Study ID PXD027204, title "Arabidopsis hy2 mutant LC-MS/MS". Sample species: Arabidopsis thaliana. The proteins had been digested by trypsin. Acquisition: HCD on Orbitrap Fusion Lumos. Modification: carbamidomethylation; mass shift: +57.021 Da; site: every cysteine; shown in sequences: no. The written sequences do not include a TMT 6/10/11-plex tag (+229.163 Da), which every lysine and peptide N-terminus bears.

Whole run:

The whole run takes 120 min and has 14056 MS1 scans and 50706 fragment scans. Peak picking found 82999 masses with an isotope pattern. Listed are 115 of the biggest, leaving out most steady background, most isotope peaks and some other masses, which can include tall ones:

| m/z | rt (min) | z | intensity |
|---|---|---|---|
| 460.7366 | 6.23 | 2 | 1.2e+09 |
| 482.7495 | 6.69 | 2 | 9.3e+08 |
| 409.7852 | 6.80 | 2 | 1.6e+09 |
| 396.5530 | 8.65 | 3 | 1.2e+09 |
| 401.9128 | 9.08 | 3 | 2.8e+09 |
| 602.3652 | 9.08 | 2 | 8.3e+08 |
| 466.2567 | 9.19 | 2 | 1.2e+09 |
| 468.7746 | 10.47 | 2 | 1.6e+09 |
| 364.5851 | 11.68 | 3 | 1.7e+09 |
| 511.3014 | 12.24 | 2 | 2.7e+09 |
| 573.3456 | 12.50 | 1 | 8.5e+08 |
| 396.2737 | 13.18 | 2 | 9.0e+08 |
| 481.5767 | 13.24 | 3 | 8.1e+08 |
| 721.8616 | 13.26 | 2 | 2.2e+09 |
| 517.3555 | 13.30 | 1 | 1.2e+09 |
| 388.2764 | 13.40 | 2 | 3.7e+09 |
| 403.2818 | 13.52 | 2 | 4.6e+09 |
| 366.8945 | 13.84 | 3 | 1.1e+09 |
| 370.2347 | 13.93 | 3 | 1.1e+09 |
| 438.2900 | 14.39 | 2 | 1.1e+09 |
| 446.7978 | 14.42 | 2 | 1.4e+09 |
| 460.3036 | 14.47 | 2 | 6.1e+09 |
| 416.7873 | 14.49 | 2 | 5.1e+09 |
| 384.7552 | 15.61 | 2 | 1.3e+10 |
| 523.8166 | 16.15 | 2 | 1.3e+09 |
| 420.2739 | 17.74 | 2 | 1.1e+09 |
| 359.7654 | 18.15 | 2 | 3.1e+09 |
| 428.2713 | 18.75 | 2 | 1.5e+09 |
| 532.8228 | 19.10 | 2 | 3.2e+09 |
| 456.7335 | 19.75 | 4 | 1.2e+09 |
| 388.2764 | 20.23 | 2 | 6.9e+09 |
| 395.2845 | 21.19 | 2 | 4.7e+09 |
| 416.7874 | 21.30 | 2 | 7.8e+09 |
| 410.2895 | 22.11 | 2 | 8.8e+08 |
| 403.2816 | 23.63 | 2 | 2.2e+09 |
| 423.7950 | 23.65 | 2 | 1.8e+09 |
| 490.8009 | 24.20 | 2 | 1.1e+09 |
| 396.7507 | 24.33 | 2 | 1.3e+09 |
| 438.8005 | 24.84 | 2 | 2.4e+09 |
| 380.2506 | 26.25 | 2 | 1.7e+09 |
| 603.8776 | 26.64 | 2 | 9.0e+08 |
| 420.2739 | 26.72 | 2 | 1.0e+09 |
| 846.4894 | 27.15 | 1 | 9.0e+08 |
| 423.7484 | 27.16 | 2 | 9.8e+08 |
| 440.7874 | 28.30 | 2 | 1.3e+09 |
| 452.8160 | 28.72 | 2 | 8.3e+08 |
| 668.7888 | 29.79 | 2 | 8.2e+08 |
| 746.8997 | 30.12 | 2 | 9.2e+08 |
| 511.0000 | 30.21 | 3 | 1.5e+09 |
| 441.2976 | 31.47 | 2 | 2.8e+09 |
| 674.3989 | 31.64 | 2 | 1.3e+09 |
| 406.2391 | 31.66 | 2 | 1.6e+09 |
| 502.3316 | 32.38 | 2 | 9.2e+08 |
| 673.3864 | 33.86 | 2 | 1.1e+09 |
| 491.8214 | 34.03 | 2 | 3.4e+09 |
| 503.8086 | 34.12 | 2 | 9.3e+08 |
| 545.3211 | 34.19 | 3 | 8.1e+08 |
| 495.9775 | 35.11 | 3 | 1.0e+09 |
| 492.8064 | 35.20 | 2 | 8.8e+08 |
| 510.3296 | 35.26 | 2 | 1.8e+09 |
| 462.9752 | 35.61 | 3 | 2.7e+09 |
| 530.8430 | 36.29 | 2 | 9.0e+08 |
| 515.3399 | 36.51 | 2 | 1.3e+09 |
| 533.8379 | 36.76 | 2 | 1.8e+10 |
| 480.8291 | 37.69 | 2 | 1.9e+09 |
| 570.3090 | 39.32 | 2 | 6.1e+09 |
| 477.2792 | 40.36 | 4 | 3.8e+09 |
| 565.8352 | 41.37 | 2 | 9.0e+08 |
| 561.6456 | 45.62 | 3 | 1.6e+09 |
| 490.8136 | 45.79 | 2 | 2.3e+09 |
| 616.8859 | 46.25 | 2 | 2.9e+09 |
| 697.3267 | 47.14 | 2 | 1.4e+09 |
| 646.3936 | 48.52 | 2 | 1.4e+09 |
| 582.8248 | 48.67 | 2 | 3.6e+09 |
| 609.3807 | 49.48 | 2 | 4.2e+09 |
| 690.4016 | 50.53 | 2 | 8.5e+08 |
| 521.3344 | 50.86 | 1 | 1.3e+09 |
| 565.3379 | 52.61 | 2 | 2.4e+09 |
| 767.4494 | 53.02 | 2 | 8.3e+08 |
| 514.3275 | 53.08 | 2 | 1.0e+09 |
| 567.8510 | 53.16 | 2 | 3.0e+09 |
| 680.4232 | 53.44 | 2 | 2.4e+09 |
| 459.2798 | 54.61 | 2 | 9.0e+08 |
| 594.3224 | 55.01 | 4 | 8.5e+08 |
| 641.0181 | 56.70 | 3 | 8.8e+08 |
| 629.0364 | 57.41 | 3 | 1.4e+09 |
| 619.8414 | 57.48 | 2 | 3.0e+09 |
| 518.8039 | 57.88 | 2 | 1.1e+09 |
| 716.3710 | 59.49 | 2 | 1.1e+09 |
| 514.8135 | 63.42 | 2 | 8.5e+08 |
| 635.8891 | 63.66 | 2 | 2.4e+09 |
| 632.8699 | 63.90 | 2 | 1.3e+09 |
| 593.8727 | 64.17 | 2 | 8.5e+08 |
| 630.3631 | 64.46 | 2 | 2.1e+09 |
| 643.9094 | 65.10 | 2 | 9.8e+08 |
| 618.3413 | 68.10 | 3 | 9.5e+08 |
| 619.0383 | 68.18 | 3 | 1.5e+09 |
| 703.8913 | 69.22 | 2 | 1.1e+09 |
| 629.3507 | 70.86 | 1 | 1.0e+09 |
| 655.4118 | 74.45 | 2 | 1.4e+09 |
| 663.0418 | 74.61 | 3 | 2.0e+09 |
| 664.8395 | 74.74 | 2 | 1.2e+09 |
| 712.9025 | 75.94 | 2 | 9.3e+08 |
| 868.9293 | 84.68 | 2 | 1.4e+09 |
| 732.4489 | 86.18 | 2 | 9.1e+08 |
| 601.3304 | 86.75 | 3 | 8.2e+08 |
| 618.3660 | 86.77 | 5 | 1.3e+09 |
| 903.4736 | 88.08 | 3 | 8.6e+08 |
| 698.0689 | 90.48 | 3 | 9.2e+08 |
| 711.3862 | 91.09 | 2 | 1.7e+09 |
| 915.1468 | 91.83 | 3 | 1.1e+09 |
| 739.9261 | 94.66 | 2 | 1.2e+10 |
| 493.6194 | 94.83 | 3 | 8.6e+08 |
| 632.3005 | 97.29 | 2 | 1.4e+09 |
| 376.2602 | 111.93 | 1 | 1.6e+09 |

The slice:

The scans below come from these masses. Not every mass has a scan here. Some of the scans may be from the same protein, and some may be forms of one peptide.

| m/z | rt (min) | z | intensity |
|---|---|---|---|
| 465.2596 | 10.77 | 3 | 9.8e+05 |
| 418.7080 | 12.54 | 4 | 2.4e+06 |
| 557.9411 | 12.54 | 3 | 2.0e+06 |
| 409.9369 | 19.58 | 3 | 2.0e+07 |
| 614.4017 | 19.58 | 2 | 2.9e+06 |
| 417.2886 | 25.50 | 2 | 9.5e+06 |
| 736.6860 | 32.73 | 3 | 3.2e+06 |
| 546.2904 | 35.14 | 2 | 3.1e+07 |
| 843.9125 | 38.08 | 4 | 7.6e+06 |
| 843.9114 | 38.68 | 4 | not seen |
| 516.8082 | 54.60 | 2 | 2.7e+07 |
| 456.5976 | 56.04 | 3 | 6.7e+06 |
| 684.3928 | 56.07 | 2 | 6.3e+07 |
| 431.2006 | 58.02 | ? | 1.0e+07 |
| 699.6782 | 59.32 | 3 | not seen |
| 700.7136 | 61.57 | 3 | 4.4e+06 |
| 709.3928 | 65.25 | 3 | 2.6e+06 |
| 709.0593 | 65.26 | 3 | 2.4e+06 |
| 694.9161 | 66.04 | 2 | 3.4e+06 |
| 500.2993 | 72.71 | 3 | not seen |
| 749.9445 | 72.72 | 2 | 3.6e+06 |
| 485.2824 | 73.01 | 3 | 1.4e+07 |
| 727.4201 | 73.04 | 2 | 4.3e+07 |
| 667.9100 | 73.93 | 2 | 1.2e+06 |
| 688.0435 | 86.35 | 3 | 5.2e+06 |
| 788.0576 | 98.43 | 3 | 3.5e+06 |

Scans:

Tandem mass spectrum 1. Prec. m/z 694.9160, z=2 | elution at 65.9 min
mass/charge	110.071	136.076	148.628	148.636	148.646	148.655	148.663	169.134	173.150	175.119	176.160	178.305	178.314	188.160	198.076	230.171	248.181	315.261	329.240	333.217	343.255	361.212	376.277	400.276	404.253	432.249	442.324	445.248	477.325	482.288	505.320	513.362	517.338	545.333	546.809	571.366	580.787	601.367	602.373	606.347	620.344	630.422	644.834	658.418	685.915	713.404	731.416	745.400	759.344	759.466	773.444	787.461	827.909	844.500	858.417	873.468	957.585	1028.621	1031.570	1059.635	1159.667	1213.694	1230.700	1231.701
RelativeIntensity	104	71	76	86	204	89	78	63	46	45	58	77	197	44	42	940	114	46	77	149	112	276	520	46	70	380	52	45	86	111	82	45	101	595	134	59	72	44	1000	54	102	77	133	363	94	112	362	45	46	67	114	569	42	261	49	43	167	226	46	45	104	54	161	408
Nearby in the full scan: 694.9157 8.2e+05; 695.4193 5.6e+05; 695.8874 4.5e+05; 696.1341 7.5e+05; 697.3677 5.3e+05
First choice: MALIEPEK
ID confidence: 0.99
From: Cullin-associated NEDD8-dissociated protein 1 (CAND1, Q8L5Y6)
Peak annotations:
mz,ion
376.277,y1
505.320,y2
602.373,y3
731.416,y4
844.500,y5
957.585,y6
1028.621,y7
361.212,b1
432.249,b2
545.333,b3
658.418,b4
787.461,b5
713.404,y4-H2O
333.217,a1
404.253,a2
517.338,a3
630.422,a4
759.466,a5
685.915,prec-H2O^2
230.171,cleaved tag

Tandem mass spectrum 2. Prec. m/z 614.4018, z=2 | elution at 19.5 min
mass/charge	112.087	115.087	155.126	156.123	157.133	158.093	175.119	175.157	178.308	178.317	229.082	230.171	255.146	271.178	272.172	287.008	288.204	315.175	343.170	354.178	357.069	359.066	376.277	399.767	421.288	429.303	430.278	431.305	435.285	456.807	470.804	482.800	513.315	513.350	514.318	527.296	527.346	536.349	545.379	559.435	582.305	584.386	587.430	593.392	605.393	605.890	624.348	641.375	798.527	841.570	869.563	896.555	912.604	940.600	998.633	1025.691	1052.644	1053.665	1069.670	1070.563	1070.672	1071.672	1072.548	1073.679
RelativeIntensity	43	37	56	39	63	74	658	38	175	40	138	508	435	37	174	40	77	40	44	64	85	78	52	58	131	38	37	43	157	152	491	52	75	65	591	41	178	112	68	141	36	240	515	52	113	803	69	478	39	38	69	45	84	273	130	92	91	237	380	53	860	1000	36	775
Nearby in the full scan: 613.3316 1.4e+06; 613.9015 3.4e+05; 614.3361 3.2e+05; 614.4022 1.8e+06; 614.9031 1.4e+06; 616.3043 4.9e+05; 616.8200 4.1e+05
First choice: KPNAAIR
ID confidence: 0.95
From: FAM10 family protein At4g22670 (At4g22670, Q93YR3) (or a close relative)
Peak annotations:
mz,ion
175.119,y1
288.204,y2
430.278,y4
641.375,y6
587.430,b1
798.527,b3
869.563,b4
435.285,b4^2
940.600,b5
470.804,b5^2
527.346,b6^2
158.093,y1-NH3
271.178,y2-NH3
527.296,y5-NH3
624.348,y6-NH3
559.435,a1
841.570,a4
912.604,a5
605.393,prec-H2O^2
605.890,prec-NH3^2
354.178,int. PNAA
112.087,R-NH3 immonium
230.171,cleaved tag

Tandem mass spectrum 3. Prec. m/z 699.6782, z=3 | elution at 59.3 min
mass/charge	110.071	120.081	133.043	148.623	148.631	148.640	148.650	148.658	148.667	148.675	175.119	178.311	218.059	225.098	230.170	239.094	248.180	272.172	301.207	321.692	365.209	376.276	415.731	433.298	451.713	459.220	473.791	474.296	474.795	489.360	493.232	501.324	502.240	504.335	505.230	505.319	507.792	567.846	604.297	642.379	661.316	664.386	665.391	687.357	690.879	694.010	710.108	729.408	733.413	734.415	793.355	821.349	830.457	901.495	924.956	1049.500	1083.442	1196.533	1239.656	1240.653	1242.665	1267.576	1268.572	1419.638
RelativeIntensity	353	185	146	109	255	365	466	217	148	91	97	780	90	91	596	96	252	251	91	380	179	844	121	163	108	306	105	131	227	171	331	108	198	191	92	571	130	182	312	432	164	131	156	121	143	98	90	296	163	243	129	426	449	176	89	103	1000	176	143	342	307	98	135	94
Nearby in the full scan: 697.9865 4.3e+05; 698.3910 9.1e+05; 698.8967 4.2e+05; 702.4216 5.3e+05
First choice: DCVGCFDLATSHEK
ID confidence: 0.99
From: S-adenosyl-L-methionine-dependent methyltransferases superfamily protein (At5g40830, A0A654G6X2)
Peak annotations:
mz,ion
376.276,y1
505.319,y2
642.379,y3
321.692,y3^2
729.408,y4
365.209,y4^2
830.457,y5
415.731,y5^2
901.495,y6
507.792,y7^2
505.230,b2
604.297,b3
661.316,b4
821.349,b5
1083.442,b7
1196.533,b8
1267.576,b9
793.355,a5
218.059,int. GC
225.098,int. SH
110.071,H immonium
120.081,F immonium
133.043,C(cam) immonium
230.170,cleaved tag
1268.572,b9 isotope

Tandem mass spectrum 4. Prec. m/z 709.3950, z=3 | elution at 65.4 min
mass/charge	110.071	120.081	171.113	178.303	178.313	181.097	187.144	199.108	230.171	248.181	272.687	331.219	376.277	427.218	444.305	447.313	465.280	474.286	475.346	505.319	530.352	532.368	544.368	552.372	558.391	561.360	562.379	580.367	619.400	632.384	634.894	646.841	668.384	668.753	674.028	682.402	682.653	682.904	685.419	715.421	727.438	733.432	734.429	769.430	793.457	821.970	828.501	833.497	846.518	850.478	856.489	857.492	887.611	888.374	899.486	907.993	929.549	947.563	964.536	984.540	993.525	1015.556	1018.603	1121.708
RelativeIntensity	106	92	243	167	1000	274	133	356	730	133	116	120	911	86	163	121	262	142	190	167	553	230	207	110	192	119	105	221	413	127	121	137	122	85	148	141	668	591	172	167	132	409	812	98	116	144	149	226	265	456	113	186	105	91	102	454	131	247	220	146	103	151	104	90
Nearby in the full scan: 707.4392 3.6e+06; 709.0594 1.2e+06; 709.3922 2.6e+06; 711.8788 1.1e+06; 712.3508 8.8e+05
First choice: TITSTITANCVDSGVK picked at isotope +1
ID confidence: 0.99
From: Protein FATTY ACID EXPORT 2, chloroplastic (FAX2, Q94A32)
Peak annotations:
mz,ion
376.277,y1
475.346,y2
532.368,y3
619.400,y4
734.429,y5
833.497,y6
993.525,y7
331.219,b1
444.305,b2
632.384,b4
733.432,b5
846.518,b6
947.563,b7
1018.603,b8
715.421,b5-H2O
828.501,b6-H2O
929.549,b7-H2O
230.171,cleaved tag

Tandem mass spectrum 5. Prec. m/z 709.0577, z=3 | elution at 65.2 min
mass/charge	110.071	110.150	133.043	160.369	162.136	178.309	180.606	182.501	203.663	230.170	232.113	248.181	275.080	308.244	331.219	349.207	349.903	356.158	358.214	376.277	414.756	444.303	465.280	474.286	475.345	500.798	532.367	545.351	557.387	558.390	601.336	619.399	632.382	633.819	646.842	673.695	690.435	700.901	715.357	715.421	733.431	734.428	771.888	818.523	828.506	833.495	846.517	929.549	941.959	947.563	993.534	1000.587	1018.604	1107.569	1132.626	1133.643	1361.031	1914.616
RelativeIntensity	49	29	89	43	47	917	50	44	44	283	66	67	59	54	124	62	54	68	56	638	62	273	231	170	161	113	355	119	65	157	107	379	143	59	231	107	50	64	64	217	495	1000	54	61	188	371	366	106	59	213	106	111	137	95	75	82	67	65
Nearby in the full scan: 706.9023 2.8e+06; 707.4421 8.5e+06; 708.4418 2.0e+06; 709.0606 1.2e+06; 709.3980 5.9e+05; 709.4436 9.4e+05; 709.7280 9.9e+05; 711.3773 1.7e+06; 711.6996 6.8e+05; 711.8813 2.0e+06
First choice: TITSTITANCVDSGVK
ID confidence: 0.99
From: Protein FATTY ACID EXPORT 2, chloroplastic (FAX2, Q94A32)
Peak annotations:
mz,ion
376.277,y1
475.345,y2
532.367,y3
619.399,y4
734.428,y5
833.495,y6
993.534,y7
1107.569,y8
331.219,b1
444.303,b2
545.351,b3
632.382,b4
733.431,b5
846.517,b6
947.563,b7
1018.604,b8
715.421,b5-H2O
828.506,b6-H2O
929.549,b7-H2O
1000.587,b8-H2O
818.523,a6
275.080,int. NC
133.043,C(cam) immonium
230.170,cleaved tag

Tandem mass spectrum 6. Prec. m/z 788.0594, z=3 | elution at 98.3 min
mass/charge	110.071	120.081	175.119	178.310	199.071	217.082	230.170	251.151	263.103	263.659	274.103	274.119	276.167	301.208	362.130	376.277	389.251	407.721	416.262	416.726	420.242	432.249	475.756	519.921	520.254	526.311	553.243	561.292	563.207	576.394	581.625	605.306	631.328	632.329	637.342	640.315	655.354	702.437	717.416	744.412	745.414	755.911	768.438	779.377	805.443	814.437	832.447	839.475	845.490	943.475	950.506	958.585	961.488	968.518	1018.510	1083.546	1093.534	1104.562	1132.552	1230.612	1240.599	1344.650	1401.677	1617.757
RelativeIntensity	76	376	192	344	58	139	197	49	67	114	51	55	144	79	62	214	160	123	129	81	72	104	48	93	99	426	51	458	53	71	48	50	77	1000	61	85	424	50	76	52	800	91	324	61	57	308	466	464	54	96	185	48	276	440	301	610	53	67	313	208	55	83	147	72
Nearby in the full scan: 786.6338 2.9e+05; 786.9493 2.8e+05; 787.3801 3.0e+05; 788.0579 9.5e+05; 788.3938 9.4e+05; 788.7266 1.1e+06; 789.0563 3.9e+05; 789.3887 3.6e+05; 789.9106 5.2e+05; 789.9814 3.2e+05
First choice: AMEALSEGNFDEAIEHLTR
ID confidence: 0.99
From: FAM10 family protein At4g22670 (At4g22670, Q93YR3)
Peak annotations:
mz,ion
175.119,y1
276.167,y2
389.251,y3
526.311,y4
263.659,y4^2
655.354,y5
768.438,y6
839.475,y7
420.242,y7^2
968.518,y8
1083.546,y9
1230.612,y10
1344.650,y11
1401.677,y12
1617.757,y14
301.208,b1
432.249,b2
561.292,b3
632.329,b4
745.414,b5
832.447,b6
961.488,b7
1018.510,b8
1132.552,b9
637.342,y5-H2O
950.506,y8-H2O
475.756,y8-H2O^2
814.437,b6-H2O
943.475,b7-H2O
717.416,a5
1104.562,a9
199.071,int. SE-H2O
217.082,int. SE
251.151,int. HL
263.103,int. FD
274.103,int. SEG
110.071,H immonium
120.081,F immonium
230.170,cleaved tag

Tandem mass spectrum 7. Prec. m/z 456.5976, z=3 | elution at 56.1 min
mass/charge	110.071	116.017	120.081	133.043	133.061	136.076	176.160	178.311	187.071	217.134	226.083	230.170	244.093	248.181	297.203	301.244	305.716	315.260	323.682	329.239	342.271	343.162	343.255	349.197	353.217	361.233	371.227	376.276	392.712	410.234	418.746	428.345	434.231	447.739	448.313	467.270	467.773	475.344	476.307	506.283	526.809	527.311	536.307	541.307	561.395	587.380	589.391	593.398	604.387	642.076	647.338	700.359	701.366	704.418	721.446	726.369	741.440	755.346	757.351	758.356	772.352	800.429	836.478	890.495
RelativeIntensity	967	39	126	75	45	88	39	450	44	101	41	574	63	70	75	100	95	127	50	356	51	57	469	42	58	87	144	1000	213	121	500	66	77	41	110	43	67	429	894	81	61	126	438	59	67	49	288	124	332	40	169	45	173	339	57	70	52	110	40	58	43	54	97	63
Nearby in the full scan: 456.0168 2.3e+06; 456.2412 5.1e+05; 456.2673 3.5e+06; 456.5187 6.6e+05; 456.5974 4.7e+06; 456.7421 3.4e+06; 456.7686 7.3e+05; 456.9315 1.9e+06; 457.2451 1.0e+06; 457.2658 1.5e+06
First choice: VFIDQCK
ID confidence: 0.98
From: FAM10 family protein At4g22670 (At4g22670, Q93YR3)
Peak annotations:
mz,ion
376.276,y1
536.307,y2
329.239,b1
476.307,b2
589.391,b3
704.418,b4
647.338,y3-NH3
301.244,a1
448.313,a2
561.395,a3
120.081,F immonium
133.043,C(cam) immonium
230.170,cleaved tag

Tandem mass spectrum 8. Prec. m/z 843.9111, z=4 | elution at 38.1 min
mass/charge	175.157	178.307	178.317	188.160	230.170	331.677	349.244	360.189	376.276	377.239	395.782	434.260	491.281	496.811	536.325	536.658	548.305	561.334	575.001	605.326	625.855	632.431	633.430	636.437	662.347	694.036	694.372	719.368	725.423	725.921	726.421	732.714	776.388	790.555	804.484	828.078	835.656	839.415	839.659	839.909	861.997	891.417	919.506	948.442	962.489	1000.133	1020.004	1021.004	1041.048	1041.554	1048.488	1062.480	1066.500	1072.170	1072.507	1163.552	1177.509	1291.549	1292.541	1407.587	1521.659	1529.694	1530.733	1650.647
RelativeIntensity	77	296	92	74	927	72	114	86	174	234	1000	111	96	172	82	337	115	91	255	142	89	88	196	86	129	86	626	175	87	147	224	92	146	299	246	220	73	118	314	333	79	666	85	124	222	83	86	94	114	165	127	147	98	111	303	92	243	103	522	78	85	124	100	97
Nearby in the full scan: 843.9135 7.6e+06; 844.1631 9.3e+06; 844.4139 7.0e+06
First choice: FGGGGGGGDGNDDGGEDDKEESDGKK
ID confidence: 0.99
From: Protein FATTY ACID EXPORT 2, chloroplastic (FAX2, Q94A32)
Peak annotations:
mz,ion
376.276,y1
790.555,y3
395.782,y3^2
496.811,y5^2
561.334,y6^2
625.855,y7^2
804.484,y8^2
536.658,y8^3
861.997,y9^2
575.001,y9^3
919.506,y10^2
1041.048,y13^2
694.372,y13^3
732.714,y14^3
828.078,y17^3
377.239,b1
434.260,b2
491.281,b3
548.305,b4
605.326,b5
662.347,b6
719.368,b7
776.388,b8
891.417,b9
948.442,b10
1062.480,b11
1177.509,b12
1292.541,b13
1650.647,b17
349.244,a1
839.415,prec-H2O^4
839.659,prec-NH3^4
230.170,cleaved tag
839.909,prec-NH3^4 isotope
1041.554,y13^2 isotope

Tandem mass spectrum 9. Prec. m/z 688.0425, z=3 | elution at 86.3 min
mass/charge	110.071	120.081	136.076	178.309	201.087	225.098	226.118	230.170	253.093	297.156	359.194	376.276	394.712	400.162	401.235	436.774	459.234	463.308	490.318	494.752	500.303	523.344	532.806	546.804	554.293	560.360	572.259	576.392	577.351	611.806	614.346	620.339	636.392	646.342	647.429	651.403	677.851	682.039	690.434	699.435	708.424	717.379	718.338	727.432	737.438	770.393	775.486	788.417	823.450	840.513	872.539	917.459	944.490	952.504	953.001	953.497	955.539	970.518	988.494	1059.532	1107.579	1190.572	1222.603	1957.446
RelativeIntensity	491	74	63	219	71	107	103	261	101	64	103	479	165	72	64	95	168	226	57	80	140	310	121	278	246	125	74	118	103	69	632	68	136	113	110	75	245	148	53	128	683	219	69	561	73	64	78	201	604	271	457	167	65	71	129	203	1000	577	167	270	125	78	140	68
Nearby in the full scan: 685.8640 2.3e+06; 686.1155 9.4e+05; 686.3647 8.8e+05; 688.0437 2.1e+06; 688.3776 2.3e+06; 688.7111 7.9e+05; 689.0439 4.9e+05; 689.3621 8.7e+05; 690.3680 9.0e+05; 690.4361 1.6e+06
First choice: DLGMAAEAAMPGAALSK
ID confidence: 0.99
From: Probable 3-hydroxyisobutyrate dehydrogenase-like 3, mitochondrial (At1g71180, Q949M8)
Peak annotations:
mz,ion
376.276,y1
463.308,y2
576.392,y3
647.429,y4
775.486,y6
872.539,y7
436.774,y7^2
646.342,b4
717.379,b5
788.417,b6
917.459,b7
988.494,b8
1059.532,b9
1190.572,b10
682.039,prec-H2O^3
226.118,int. PGA
297.156,int. PGAA
230.170,cleaved tag

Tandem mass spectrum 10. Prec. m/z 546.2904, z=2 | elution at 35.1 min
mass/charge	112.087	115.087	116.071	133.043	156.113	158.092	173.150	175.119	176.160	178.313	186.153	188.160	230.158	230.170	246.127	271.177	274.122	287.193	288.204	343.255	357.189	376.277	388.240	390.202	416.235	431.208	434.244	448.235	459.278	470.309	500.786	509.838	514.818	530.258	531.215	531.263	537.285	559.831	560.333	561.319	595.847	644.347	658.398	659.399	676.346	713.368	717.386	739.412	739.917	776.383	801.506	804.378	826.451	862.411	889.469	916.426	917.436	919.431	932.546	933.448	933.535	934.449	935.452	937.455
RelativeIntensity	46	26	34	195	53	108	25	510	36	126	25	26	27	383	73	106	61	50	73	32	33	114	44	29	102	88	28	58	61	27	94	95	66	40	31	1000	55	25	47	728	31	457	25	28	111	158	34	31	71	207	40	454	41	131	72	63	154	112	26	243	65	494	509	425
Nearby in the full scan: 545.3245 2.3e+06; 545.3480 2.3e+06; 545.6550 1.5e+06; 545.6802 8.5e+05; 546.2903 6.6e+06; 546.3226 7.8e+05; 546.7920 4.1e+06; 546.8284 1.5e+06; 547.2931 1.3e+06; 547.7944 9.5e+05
First choice: GEDLCLR
ID confidence: 0.99
From: Iron-sulfur assembly protein IscA, chloroplastic (ISCA, Q9XIK3)
Peak annotations:
mz,ion
175.119,y1
288.204,y2
448.235,y3
561.319,y4
676.346,y5
287.193,b1
416.235,b2
531.263,b3
644.347,b4
804.378,b5
158.092,y1-NH3
271.177,y2-NH3
431.208,y3-NH3
388.240,a2
776.383,a5
537.285,prec-H2O^2
246.127,int. LC-CO
274.122,int. LC
112.087,R-NH3 immonium
133.043,C(cam) immonium
230.170,cleaved tag

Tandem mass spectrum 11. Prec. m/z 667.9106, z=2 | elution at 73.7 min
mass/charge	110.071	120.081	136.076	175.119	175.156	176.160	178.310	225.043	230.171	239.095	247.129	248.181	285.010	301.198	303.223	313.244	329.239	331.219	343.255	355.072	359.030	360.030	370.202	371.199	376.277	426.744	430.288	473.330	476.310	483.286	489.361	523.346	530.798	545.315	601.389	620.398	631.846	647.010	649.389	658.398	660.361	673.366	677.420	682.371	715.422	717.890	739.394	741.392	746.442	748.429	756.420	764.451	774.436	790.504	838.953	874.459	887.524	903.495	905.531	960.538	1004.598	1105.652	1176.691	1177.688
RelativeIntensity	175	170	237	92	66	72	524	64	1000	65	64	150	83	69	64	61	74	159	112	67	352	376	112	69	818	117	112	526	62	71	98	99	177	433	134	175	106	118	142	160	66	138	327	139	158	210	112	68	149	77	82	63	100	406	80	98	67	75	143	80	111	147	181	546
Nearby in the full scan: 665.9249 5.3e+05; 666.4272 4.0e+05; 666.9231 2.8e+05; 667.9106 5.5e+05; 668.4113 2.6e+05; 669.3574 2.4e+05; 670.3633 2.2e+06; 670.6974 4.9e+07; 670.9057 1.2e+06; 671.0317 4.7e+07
First choice: TVDLGPFK
ID confidence: 0.99
From: Cullin-associated NEDD8-dissociated protein 1 (CAND1, Q8L5Y6)
Peak annotations:
mz,ion
376.277,y1
523.346,y2
620.398,y3
677.420,y4
790.504,y5
905.531,y6
1004.598,y7
331.219,b1
430.288,b2
545.315,b3
658.398,b4
715.422,b5
887.524,y6-H2O
303.223,a1
120.081,F immonium
230.171,cleaved tag

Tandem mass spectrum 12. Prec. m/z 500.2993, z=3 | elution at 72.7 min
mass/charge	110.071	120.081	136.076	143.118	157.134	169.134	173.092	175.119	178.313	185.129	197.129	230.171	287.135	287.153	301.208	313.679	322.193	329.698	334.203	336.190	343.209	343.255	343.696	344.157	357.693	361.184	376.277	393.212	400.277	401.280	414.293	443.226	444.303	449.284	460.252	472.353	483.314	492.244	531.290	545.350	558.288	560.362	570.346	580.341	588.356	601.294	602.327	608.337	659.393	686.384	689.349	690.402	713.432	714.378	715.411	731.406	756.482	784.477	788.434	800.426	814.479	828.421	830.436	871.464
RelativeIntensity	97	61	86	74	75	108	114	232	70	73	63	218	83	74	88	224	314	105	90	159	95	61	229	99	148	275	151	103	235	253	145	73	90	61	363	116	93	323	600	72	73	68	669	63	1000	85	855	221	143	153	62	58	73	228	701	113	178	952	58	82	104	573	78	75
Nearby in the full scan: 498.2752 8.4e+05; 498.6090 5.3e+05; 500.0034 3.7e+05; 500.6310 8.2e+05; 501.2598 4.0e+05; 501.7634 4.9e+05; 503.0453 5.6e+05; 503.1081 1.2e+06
First choice: ALSSPVLAAVGER
ID confidence: 0.99
From: Cullin-associated NEDD8-dissociated protein 1 (CAND1, Q8L5Y6)
Peak annotations:
mz,ion
175.119,y1
361.184,y3
460.252,y4
531.290,y5
602.327,y6
715.411,y7
814.479,y8
301.208,b1
414.293,b2
588.356,b4
784.477,b6
287.135,y2-NH3
344.157,y3-NH3
443.226,y4-NH3
483.314,b3-H2O
570.346,b4-H2O
560.362,a4
756.482,a6
157.134,int. LA-CO
169.134,int. PV-CO
185.129,int. LA
197.129,int. PV
230.171,cleaved tag

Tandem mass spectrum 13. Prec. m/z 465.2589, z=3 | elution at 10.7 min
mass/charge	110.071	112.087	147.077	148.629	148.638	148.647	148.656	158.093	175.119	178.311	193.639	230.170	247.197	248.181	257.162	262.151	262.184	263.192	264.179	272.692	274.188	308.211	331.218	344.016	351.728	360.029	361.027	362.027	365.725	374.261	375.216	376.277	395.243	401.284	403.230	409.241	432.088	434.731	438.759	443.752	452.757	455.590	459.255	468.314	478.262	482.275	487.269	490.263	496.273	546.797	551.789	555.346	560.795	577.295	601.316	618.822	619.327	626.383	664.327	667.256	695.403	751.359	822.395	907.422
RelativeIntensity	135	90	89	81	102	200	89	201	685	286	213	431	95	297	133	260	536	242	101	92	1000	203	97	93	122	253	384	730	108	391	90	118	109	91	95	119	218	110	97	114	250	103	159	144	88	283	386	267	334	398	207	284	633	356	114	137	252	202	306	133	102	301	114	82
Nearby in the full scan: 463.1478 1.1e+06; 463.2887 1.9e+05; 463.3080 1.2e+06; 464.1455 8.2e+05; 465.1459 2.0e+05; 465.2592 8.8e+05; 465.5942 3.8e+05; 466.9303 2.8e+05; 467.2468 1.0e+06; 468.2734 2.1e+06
First choice: RVSASSSSEVR
ID confidence: 0.99
From: DNA damage-repair/toleration protein DRT102 (DRT102, Q05212)
Peak annotations:
mz,ion
175.119,y1
274.188,y2
403.230,y3
490.263,y4
577.295,y5
664.327,y6
751.359,y7
822.395,y8
193.639,b1^2
365.725,b5^2
409.241,b6^2
452.757,b7^2
496.273,b8^2
560.795,b9^2
158.093,y1-NH3
257.162,y2-NH3
468.314,b2-NH3
555.346,b3-NH3
626.383,b4-NH3
443.752,b7-H2O^2
487.269,b8-H2O^2
551.789,b9-H2O^2
459.255,prec-H2O^3
112.087,R-NH3 immonium
230.170,cleaved tag

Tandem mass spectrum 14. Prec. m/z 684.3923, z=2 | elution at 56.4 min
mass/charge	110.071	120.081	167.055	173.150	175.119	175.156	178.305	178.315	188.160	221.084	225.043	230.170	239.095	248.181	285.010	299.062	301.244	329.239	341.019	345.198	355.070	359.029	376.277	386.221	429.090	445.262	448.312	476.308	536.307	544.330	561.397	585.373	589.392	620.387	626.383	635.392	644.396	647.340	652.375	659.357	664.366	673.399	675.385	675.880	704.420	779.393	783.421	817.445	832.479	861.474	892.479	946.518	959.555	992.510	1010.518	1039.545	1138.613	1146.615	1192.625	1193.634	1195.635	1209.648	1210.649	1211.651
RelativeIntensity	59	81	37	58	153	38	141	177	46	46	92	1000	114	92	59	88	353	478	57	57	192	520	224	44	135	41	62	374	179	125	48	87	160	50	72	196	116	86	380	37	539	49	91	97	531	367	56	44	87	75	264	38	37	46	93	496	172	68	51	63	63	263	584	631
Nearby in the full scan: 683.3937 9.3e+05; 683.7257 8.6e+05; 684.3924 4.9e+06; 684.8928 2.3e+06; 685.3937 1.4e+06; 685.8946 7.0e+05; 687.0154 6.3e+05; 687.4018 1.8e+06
Same neutral mass as scan 7, at another charge and at about the same time. The peaks in common include that scan's b1, b2, b3, b4, y1 and y2.
First choice: VFIDQCK
ID confidence: 0.99
From: FAM10 family protein At4g22670 (At4g22670, Q93YR3)
Peak annotations:
mz,ion
376.277,y1
536.307,y2
664.366,y3
779.393,y4
892.479,y5
1039.545,y6
329.239,b1
476.308,b2
589.392,b3
704.420,b4
832.479,b5
992.510,b6
647.340,y3-NH3
301.244,a1
448.312,a2
561.397,a3
675.385,prec-H2O^2
675.880,prec-NH3^2
120.081,F immonium
230.170,cleaved tag

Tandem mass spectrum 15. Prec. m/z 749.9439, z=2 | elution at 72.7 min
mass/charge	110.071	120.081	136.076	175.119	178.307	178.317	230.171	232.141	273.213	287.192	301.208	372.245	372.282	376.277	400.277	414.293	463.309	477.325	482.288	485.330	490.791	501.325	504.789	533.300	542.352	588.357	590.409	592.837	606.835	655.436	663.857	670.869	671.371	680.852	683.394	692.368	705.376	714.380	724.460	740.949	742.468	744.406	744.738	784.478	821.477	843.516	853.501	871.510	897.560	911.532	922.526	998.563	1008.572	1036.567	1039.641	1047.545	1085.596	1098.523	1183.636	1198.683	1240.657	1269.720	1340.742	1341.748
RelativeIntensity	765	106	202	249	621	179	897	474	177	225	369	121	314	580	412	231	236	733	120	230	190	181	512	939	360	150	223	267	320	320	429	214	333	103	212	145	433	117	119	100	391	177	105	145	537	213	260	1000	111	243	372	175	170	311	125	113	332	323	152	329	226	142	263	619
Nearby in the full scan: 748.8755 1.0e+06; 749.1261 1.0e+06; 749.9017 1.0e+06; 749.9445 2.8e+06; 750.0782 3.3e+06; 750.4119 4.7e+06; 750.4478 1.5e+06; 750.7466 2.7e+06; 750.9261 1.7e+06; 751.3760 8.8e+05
Same neutral mass as scan 12, at another charge and at about the same time. The peaks in common include that scan's b1, b2, b4, b6 and y1.
First choice: ALSSPVLAAVGER
ID confidence: 0.90
From: Cullin-associated NEDD8-dissociated protein 1 (CAND1, Q8L5Y6)
Peak annotations:
mz,ion
175.119,y1
911.532,y9
998.563,y10
1085.596,y11
1198.683,y12
301.208,b1
414.293,b2
501.325,b3
588.357,b4
784.478,b6
897.560,b7
1039.641,b9
273.213,a1
230.171,cleaved tag

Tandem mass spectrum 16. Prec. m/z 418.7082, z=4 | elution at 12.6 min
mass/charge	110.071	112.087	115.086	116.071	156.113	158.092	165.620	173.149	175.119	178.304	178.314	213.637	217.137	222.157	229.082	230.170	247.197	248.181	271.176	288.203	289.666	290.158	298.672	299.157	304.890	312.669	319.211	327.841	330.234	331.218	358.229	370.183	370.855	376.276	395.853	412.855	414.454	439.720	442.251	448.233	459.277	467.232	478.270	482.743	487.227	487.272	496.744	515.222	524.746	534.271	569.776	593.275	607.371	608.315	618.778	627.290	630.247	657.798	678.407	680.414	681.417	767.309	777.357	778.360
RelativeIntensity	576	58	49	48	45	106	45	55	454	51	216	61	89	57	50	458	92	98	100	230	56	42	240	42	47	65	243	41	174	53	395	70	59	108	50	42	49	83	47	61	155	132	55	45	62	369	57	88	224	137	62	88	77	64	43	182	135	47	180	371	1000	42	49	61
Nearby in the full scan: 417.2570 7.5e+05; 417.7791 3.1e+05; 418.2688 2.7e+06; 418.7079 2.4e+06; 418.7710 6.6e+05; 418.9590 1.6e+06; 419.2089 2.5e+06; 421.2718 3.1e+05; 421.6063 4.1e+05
First choice: QEHDRNEDMIR
ID confidence: 0.99
From: Cullin-associated NEDD8-dissociated protein 1 (CAND1, Q8L5Y6)
Peak annotations:
mz,ion
175.119,y1
288.203,y2
534.271,y4
777.357,y6
467.232,y7^2
524.746,y8^2
593.275,y9^2
395.853,y9^3
657.798,y10^2
358.229,b1
487.272,b2
312.669,b3^2
370.183,b4^2
448.233,b5^2
299.157,b5^3
569.776,b7^2
627.290,b8^2
158.092,y1-NH3
271.176,y2-NH3
439.720,b5-NH3^2
496.744,b6-NH3^2
618.778,b8-NH3^2
330.234,a1
459.277,a2
414.454,prec-NH3^4
515.222,int. DRNE
110.071,H immonium
112.087,R-NH3 immonium
230.170,cleaved tag

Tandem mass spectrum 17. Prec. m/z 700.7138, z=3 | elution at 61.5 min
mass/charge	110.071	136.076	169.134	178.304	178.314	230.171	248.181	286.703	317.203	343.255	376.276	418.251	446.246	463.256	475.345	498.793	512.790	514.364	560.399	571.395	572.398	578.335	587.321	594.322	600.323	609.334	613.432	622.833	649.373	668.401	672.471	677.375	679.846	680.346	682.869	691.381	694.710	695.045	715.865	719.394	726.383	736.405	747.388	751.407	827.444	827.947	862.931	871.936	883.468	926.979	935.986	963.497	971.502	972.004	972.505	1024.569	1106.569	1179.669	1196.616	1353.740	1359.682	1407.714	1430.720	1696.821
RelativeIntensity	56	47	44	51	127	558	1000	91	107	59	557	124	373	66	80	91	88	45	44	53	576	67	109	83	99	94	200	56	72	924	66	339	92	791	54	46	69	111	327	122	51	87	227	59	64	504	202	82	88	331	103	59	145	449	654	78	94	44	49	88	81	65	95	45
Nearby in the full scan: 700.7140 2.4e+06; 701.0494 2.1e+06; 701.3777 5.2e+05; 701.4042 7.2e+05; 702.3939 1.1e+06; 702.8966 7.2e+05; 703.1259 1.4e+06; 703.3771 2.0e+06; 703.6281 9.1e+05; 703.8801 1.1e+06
First choice: unknown

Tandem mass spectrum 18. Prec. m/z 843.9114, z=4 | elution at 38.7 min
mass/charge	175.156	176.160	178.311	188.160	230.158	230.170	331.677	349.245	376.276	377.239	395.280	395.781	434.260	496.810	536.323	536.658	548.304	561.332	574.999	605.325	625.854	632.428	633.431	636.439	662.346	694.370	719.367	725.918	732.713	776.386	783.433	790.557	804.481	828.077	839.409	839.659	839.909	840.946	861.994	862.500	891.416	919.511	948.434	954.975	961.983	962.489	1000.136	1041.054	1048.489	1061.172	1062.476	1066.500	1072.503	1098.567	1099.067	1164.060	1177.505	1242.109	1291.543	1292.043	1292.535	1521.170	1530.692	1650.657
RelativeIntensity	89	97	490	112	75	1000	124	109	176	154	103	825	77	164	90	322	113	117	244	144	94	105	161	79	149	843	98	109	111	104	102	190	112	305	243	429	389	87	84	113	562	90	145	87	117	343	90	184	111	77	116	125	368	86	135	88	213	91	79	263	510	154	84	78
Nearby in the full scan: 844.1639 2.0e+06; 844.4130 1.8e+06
Same precursor as scan 8. The peaks in common include scan 8's y8^3, y9^2, y9^3, y10^2, y13^2, y13^3, y14^3 and y17^3.
First choice: FGGGGGGGDGNDDGGEDDKEESDGKK
ID confidence: 0.99
From: Protein FATTY ACID EXPORT 2, chloroplastic (FAX2, Q94A32)
Peak annotations:
mz,ion
376.276,y1
790.557,y3
395.781,y3^2
496.810,y5^2
561.332,y6^2
625.854,y7^2
804.481,y8^2
536.658,y8^3
861.994,y9^2
574.999,y9^3
919.511,y10^2
1041.054,y13^2
694.370,y13^3
1098.567,y14^2
732.713,y14^3
828.077,y17^3
377.239,b1
434.260,b2
548.304,b4
605.325,b5
662.346,b6
719.367,b7
776.386,b8
891.416,b9
948.434,b10
1062.476,b11
1177.505,b12
1292.535,b13
1650.657,b17
1292.043,b23^2
349.245,a1
839.409,prec-H2O^4
839.659,prec-NH3^4
230.170,cleaved tag
839.909,prec-NH3^4 isotope
862.500,y9^2 isotope
1099.067,y14^2 isotope

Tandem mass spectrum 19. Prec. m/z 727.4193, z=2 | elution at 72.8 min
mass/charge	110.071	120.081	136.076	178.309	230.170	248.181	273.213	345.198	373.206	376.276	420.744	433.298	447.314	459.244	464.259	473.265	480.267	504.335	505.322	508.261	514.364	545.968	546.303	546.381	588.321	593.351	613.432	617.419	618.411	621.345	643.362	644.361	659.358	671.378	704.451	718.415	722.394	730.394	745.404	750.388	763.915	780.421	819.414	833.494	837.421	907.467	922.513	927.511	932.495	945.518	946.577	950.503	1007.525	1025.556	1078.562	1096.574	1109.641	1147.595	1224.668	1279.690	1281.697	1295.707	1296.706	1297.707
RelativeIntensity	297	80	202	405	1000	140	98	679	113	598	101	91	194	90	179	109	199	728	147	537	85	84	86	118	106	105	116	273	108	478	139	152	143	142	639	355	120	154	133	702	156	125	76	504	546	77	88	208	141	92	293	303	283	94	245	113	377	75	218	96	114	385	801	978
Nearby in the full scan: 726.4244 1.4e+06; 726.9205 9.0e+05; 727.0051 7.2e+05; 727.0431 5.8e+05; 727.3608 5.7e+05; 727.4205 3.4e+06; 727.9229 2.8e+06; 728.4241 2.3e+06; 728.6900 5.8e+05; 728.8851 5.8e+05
First choice: DYLESLGAK
ID confidence: 0.99
From: FAM10 family protein At4g22670 (At4g22670, Q93YR3)
Peak annotations:
mz,ion
376.276,y1
447.314,y2
504.335,y3
617.419,y4
704.451,y5
833.494,y6
946.577,y7
1109.641,y8
345.198,b1
508.261,b2
621.345,b3
750.388,b4
837.421,b5
950.503,b6
1007.525,b7
1078.562,b8
819.414,b5-H2O
932.495,b6-H2O
480.267,a2
593.351,a3
722.394,a4
922.513,a6
718.415,prec-H2O^2
136.076,Y immonium
230.170,cleaved tag

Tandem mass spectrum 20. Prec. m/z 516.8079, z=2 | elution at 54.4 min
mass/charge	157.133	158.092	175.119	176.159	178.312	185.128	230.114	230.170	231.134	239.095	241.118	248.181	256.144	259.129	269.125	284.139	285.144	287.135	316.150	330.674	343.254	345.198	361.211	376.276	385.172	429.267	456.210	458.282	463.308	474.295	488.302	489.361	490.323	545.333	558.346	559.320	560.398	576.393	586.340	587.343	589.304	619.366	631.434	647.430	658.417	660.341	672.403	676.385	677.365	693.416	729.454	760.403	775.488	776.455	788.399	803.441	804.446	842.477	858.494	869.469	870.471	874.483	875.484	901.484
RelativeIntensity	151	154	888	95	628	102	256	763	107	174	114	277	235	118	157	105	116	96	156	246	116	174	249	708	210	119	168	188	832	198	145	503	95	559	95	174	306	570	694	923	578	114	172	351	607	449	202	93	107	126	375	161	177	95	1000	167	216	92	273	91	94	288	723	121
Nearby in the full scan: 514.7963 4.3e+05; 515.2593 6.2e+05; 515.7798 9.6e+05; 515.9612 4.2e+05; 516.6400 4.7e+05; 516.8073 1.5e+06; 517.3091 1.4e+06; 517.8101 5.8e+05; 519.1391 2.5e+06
First choice: MLALAER
ID confidence: 0.85
From: Zinc-finger homeodomain protein 1 (ZHD1, Q9FKP8)
Peak annotations:
mz,ion
175.119,y1
559.320,y5
672.403,y6
361.211,b1
474.295,b2
545.333,b3
658.417,b4
729.454,b5
858.494,b6
158.092,y1-NH3
287.135,y2-NH3
230.170,cleaved tag
Probable second peptide in the scan: ETEAQLALSK, 3+, precursor 516.64. Ions: y1 376.276, y2 463.308, y3 576.393, b3 589.304, y4 647.430, b4 660.341, b5 788.399, b6 901.484

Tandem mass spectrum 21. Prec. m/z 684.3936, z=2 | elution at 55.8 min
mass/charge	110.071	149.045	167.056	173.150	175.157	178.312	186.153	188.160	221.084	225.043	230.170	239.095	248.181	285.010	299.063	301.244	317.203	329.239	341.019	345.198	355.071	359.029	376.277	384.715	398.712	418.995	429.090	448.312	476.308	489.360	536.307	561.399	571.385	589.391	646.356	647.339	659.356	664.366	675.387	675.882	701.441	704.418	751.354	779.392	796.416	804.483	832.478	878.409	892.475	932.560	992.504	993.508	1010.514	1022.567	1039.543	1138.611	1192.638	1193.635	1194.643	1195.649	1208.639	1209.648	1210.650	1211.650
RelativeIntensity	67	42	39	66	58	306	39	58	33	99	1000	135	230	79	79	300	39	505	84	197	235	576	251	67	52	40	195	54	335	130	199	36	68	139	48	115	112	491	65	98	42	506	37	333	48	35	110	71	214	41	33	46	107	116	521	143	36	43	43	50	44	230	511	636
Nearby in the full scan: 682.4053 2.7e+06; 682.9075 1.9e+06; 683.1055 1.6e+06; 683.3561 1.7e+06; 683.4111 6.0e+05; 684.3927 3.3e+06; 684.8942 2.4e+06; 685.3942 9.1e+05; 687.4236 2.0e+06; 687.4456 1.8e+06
Same neutral mass as scan 7, in a different charge state and at about the same time. Shared peaks include scan 7's b1, b2, b3, b4, y1 and y2.
First choice: VFIDQCK
ID confidence: 0.99
From: FAM10 family protein At4g22670 (At4g22670, Q93YR3)
Peak annotations:
mz,ion
376.277,y1
536.307,y2
664.366,y3
779.392,y4
892.475,y5
1039.543,y6
329.239,b1
476.308,b2
589.391,b3
704.418,b4
832.478,b5
992.504,b6
646.356,y3-H2O
647.339,y3-NH3
571.385,b3-H2O
301.244,a1
448.312,a2
561.399,a3
804.483,a5
675.387,prec-H2O^2
675.882,prec-NH3^2
230.170,cleaved tag

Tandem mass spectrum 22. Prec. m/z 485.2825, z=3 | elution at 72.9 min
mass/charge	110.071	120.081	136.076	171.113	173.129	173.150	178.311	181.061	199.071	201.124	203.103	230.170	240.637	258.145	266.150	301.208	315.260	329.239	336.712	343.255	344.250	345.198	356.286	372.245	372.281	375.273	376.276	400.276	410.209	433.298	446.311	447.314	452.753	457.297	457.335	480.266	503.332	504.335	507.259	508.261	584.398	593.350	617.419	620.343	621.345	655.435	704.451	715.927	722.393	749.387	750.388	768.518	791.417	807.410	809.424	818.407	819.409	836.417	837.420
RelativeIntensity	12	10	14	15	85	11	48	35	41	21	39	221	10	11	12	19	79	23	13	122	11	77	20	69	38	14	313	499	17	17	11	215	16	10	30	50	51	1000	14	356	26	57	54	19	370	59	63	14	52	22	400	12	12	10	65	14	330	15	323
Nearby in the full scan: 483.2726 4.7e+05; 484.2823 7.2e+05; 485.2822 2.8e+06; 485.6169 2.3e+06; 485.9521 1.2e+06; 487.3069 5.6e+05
The same neutral mass as scan 19, at another charge and at about the same time. Shared peaks include scan 19's b3, b4, b5, y1, y2, y3, y4 and y5.
First choice: DYLESLGAK
ID confidence: 0.99
From: FAM10 family protein At4g22670 (At4g22670, Q93YR3)
Peak annotations:
mz,ion
376.276,y1
447.314,y2
504.335,y3
617.419,y4
704.451,y5
345.198,b1
508.261,b2
621.345,b3
750.388,b4
837.420,b5
819.409,b5-H2O
480.266,a2
593.350,a3
722.393,a4
809.424,a5
171.113,int. LG
173.129,int. SL-CO
201.124,int. SL
258.145,int. SLG
136.076,Y immonium
230.170,cleaved tag

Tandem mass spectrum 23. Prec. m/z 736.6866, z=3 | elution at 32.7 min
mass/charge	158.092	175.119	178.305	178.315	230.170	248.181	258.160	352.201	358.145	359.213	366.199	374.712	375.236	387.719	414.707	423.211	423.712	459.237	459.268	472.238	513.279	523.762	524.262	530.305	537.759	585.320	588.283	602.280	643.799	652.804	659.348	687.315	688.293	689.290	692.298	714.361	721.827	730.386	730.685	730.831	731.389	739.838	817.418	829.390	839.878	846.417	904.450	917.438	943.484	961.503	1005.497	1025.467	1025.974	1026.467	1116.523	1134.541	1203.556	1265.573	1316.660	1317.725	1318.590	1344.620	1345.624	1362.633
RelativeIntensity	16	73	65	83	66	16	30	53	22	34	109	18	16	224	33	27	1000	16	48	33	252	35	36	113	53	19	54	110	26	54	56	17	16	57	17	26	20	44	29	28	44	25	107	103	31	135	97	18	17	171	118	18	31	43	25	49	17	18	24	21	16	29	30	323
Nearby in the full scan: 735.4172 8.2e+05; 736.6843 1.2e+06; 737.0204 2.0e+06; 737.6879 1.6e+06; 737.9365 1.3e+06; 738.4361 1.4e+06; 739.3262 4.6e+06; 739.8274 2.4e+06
First choice: ERSEDPMETSSAEAGGGIR
ID confidence: 0.99
From: Zinc-finger homeodomain protein 1 (ZHD1, Q9FKP8)
Peak annotations:
mz,ion
175.119,y1
459.268,y5
530.305,y6
659.348,y7
730.386,y8
817.418,y9
904.450,y10
1005.497,y11
1134.541,y12
1265.573,y13
1362.633,y14
359.213,b1
258.160,b2^2
731.389,b4
366.199,b4^2
846.417,b5
423.712,b5^2
472.238,b6^2
537.759,b7^2
1203.556,b8
602.280,b8^2
652.804,b9^2
739.838,b11^2
839.878,b13^2
158.092,y1-NH3
513.279,y6-NH3
1116.523,y12-H2O
1344.620,y14-H2O
585.320,b3-NH3
714.361,b4-NH3
829.390,b5-NH3
414.707,b5-H2O^2
643.799,b9-H2O^2
687.315,b10-H2O^2
730.831,b11-H2O^2
730.685,prec-H2O^3
358.145,int. PME
230.170,cleaved tag
1345.624,y14-H2O isotope

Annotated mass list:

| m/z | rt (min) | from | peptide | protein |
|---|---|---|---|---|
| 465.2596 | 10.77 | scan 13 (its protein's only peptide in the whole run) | RVSASSSSEVR | DRT102 (rests on one peptide) |
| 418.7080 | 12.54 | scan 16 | QEHDRNEDMIR | CAND1 |
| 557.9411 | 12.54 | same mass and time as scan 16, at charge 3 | QEHDRNEDMIR | CAND1 |
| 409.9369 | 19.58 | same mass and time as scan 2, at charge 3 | KPNAAIR | At4g22670 (or a close relative) |
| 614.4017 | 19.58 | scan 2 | KPNAAIR | At4g22670 (or a close relative) |
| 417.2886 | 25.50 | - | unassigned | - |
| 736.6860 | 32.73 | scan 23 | ERSEDPMETSSAEAGGGIR | ZHD1 |
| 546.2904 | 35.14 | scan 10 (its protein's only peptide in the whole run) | GEDLCLR | ISCA (rests on one peptide) |
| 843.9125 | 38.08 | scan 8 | FGGGGGGGDGNDDGGEDDKEESDGKK | FAX2 |
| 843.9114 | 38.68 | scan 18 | FGGGGGGGDGNDDGGEDDKEESDGKK | FAX2 |
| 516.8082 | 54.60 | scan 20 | MLALAER | ZHD1 |
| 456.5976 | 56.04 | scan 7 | VFIDQCK | At4g22670 |
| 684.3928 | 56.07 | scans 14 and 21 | VFIDQCK | At4g22670 |
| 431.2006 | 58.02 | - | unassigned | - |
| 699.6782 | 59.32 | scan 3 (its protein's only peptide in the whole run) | DCVGCFDLATSHEK | S-adenosyl-L-methionine-dependent methyltransferases superfamily protein (A0A654G6X2) (rests on one peptide) |
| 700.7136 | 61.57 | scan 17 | unassigned | - |
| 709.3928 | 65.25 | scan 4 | TITSTITANCVDSGVK picked at isotope +1 | FAX2 |
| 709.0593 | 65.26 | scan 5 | TITSTITANCVDSGVK | FAX2 |
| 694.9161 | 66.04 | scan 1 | MALIEPEK | CAND1 |
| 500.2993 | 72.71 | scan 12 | ALSSPVLAAVGER | CAND1 |
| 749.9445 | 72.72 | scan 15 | ALSSPVLAAVGER | CAND1 |
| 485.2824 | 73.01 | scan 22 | DYLESLGAK | At4g22670 |
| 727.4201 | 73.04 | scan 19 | DYLESLGAK | At4g22670 |
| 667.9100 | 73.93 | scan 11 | TVDLGPFK | CAND1 |
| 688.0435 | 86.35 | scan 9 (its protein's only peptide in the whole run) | DLGMAAEAAMPGAALSK | At1g71180 (rests on one peptide) |
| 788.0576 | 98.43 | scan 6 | AMEALSEGNFDEAIEHLTR | At4g22670 |

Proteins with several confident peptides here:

- Scans 1, 11, 12, 15 and 16: 4 peptides of Cullin-associated NEDD8-dissociated protein 1 (CAND1, Q8L5Y6). These scans cover residues 512-524, 958-965, 1065-1072 and 1165-1175 of its 1219 residues.
- Scans 2, 6, 7, 14, 19, 21 and 22: 4 peptides of FAM10 family protein At4g22670 (At4g22670, Q93YR3). These scans cover residues 11-17, 33-41, 130-148 and 172-178 of its 441 residues. 1 of the peptides could also come from a close relative.
- Scans 4, 5, 8 and 18: 2 peptides of Protein FATTY ACID EXPORT 2, chloroplastic (FAX2, Q94A32). These scans cover residues 69-84 and 105-130 of its 240 residues.
- Scans 20 and 23: 2 peptides of Zinc-finger homeodomain protein 1 (ZHD1, Q9FKP8). These scans cover residues 173-191 and 206-212 of its 279 residues.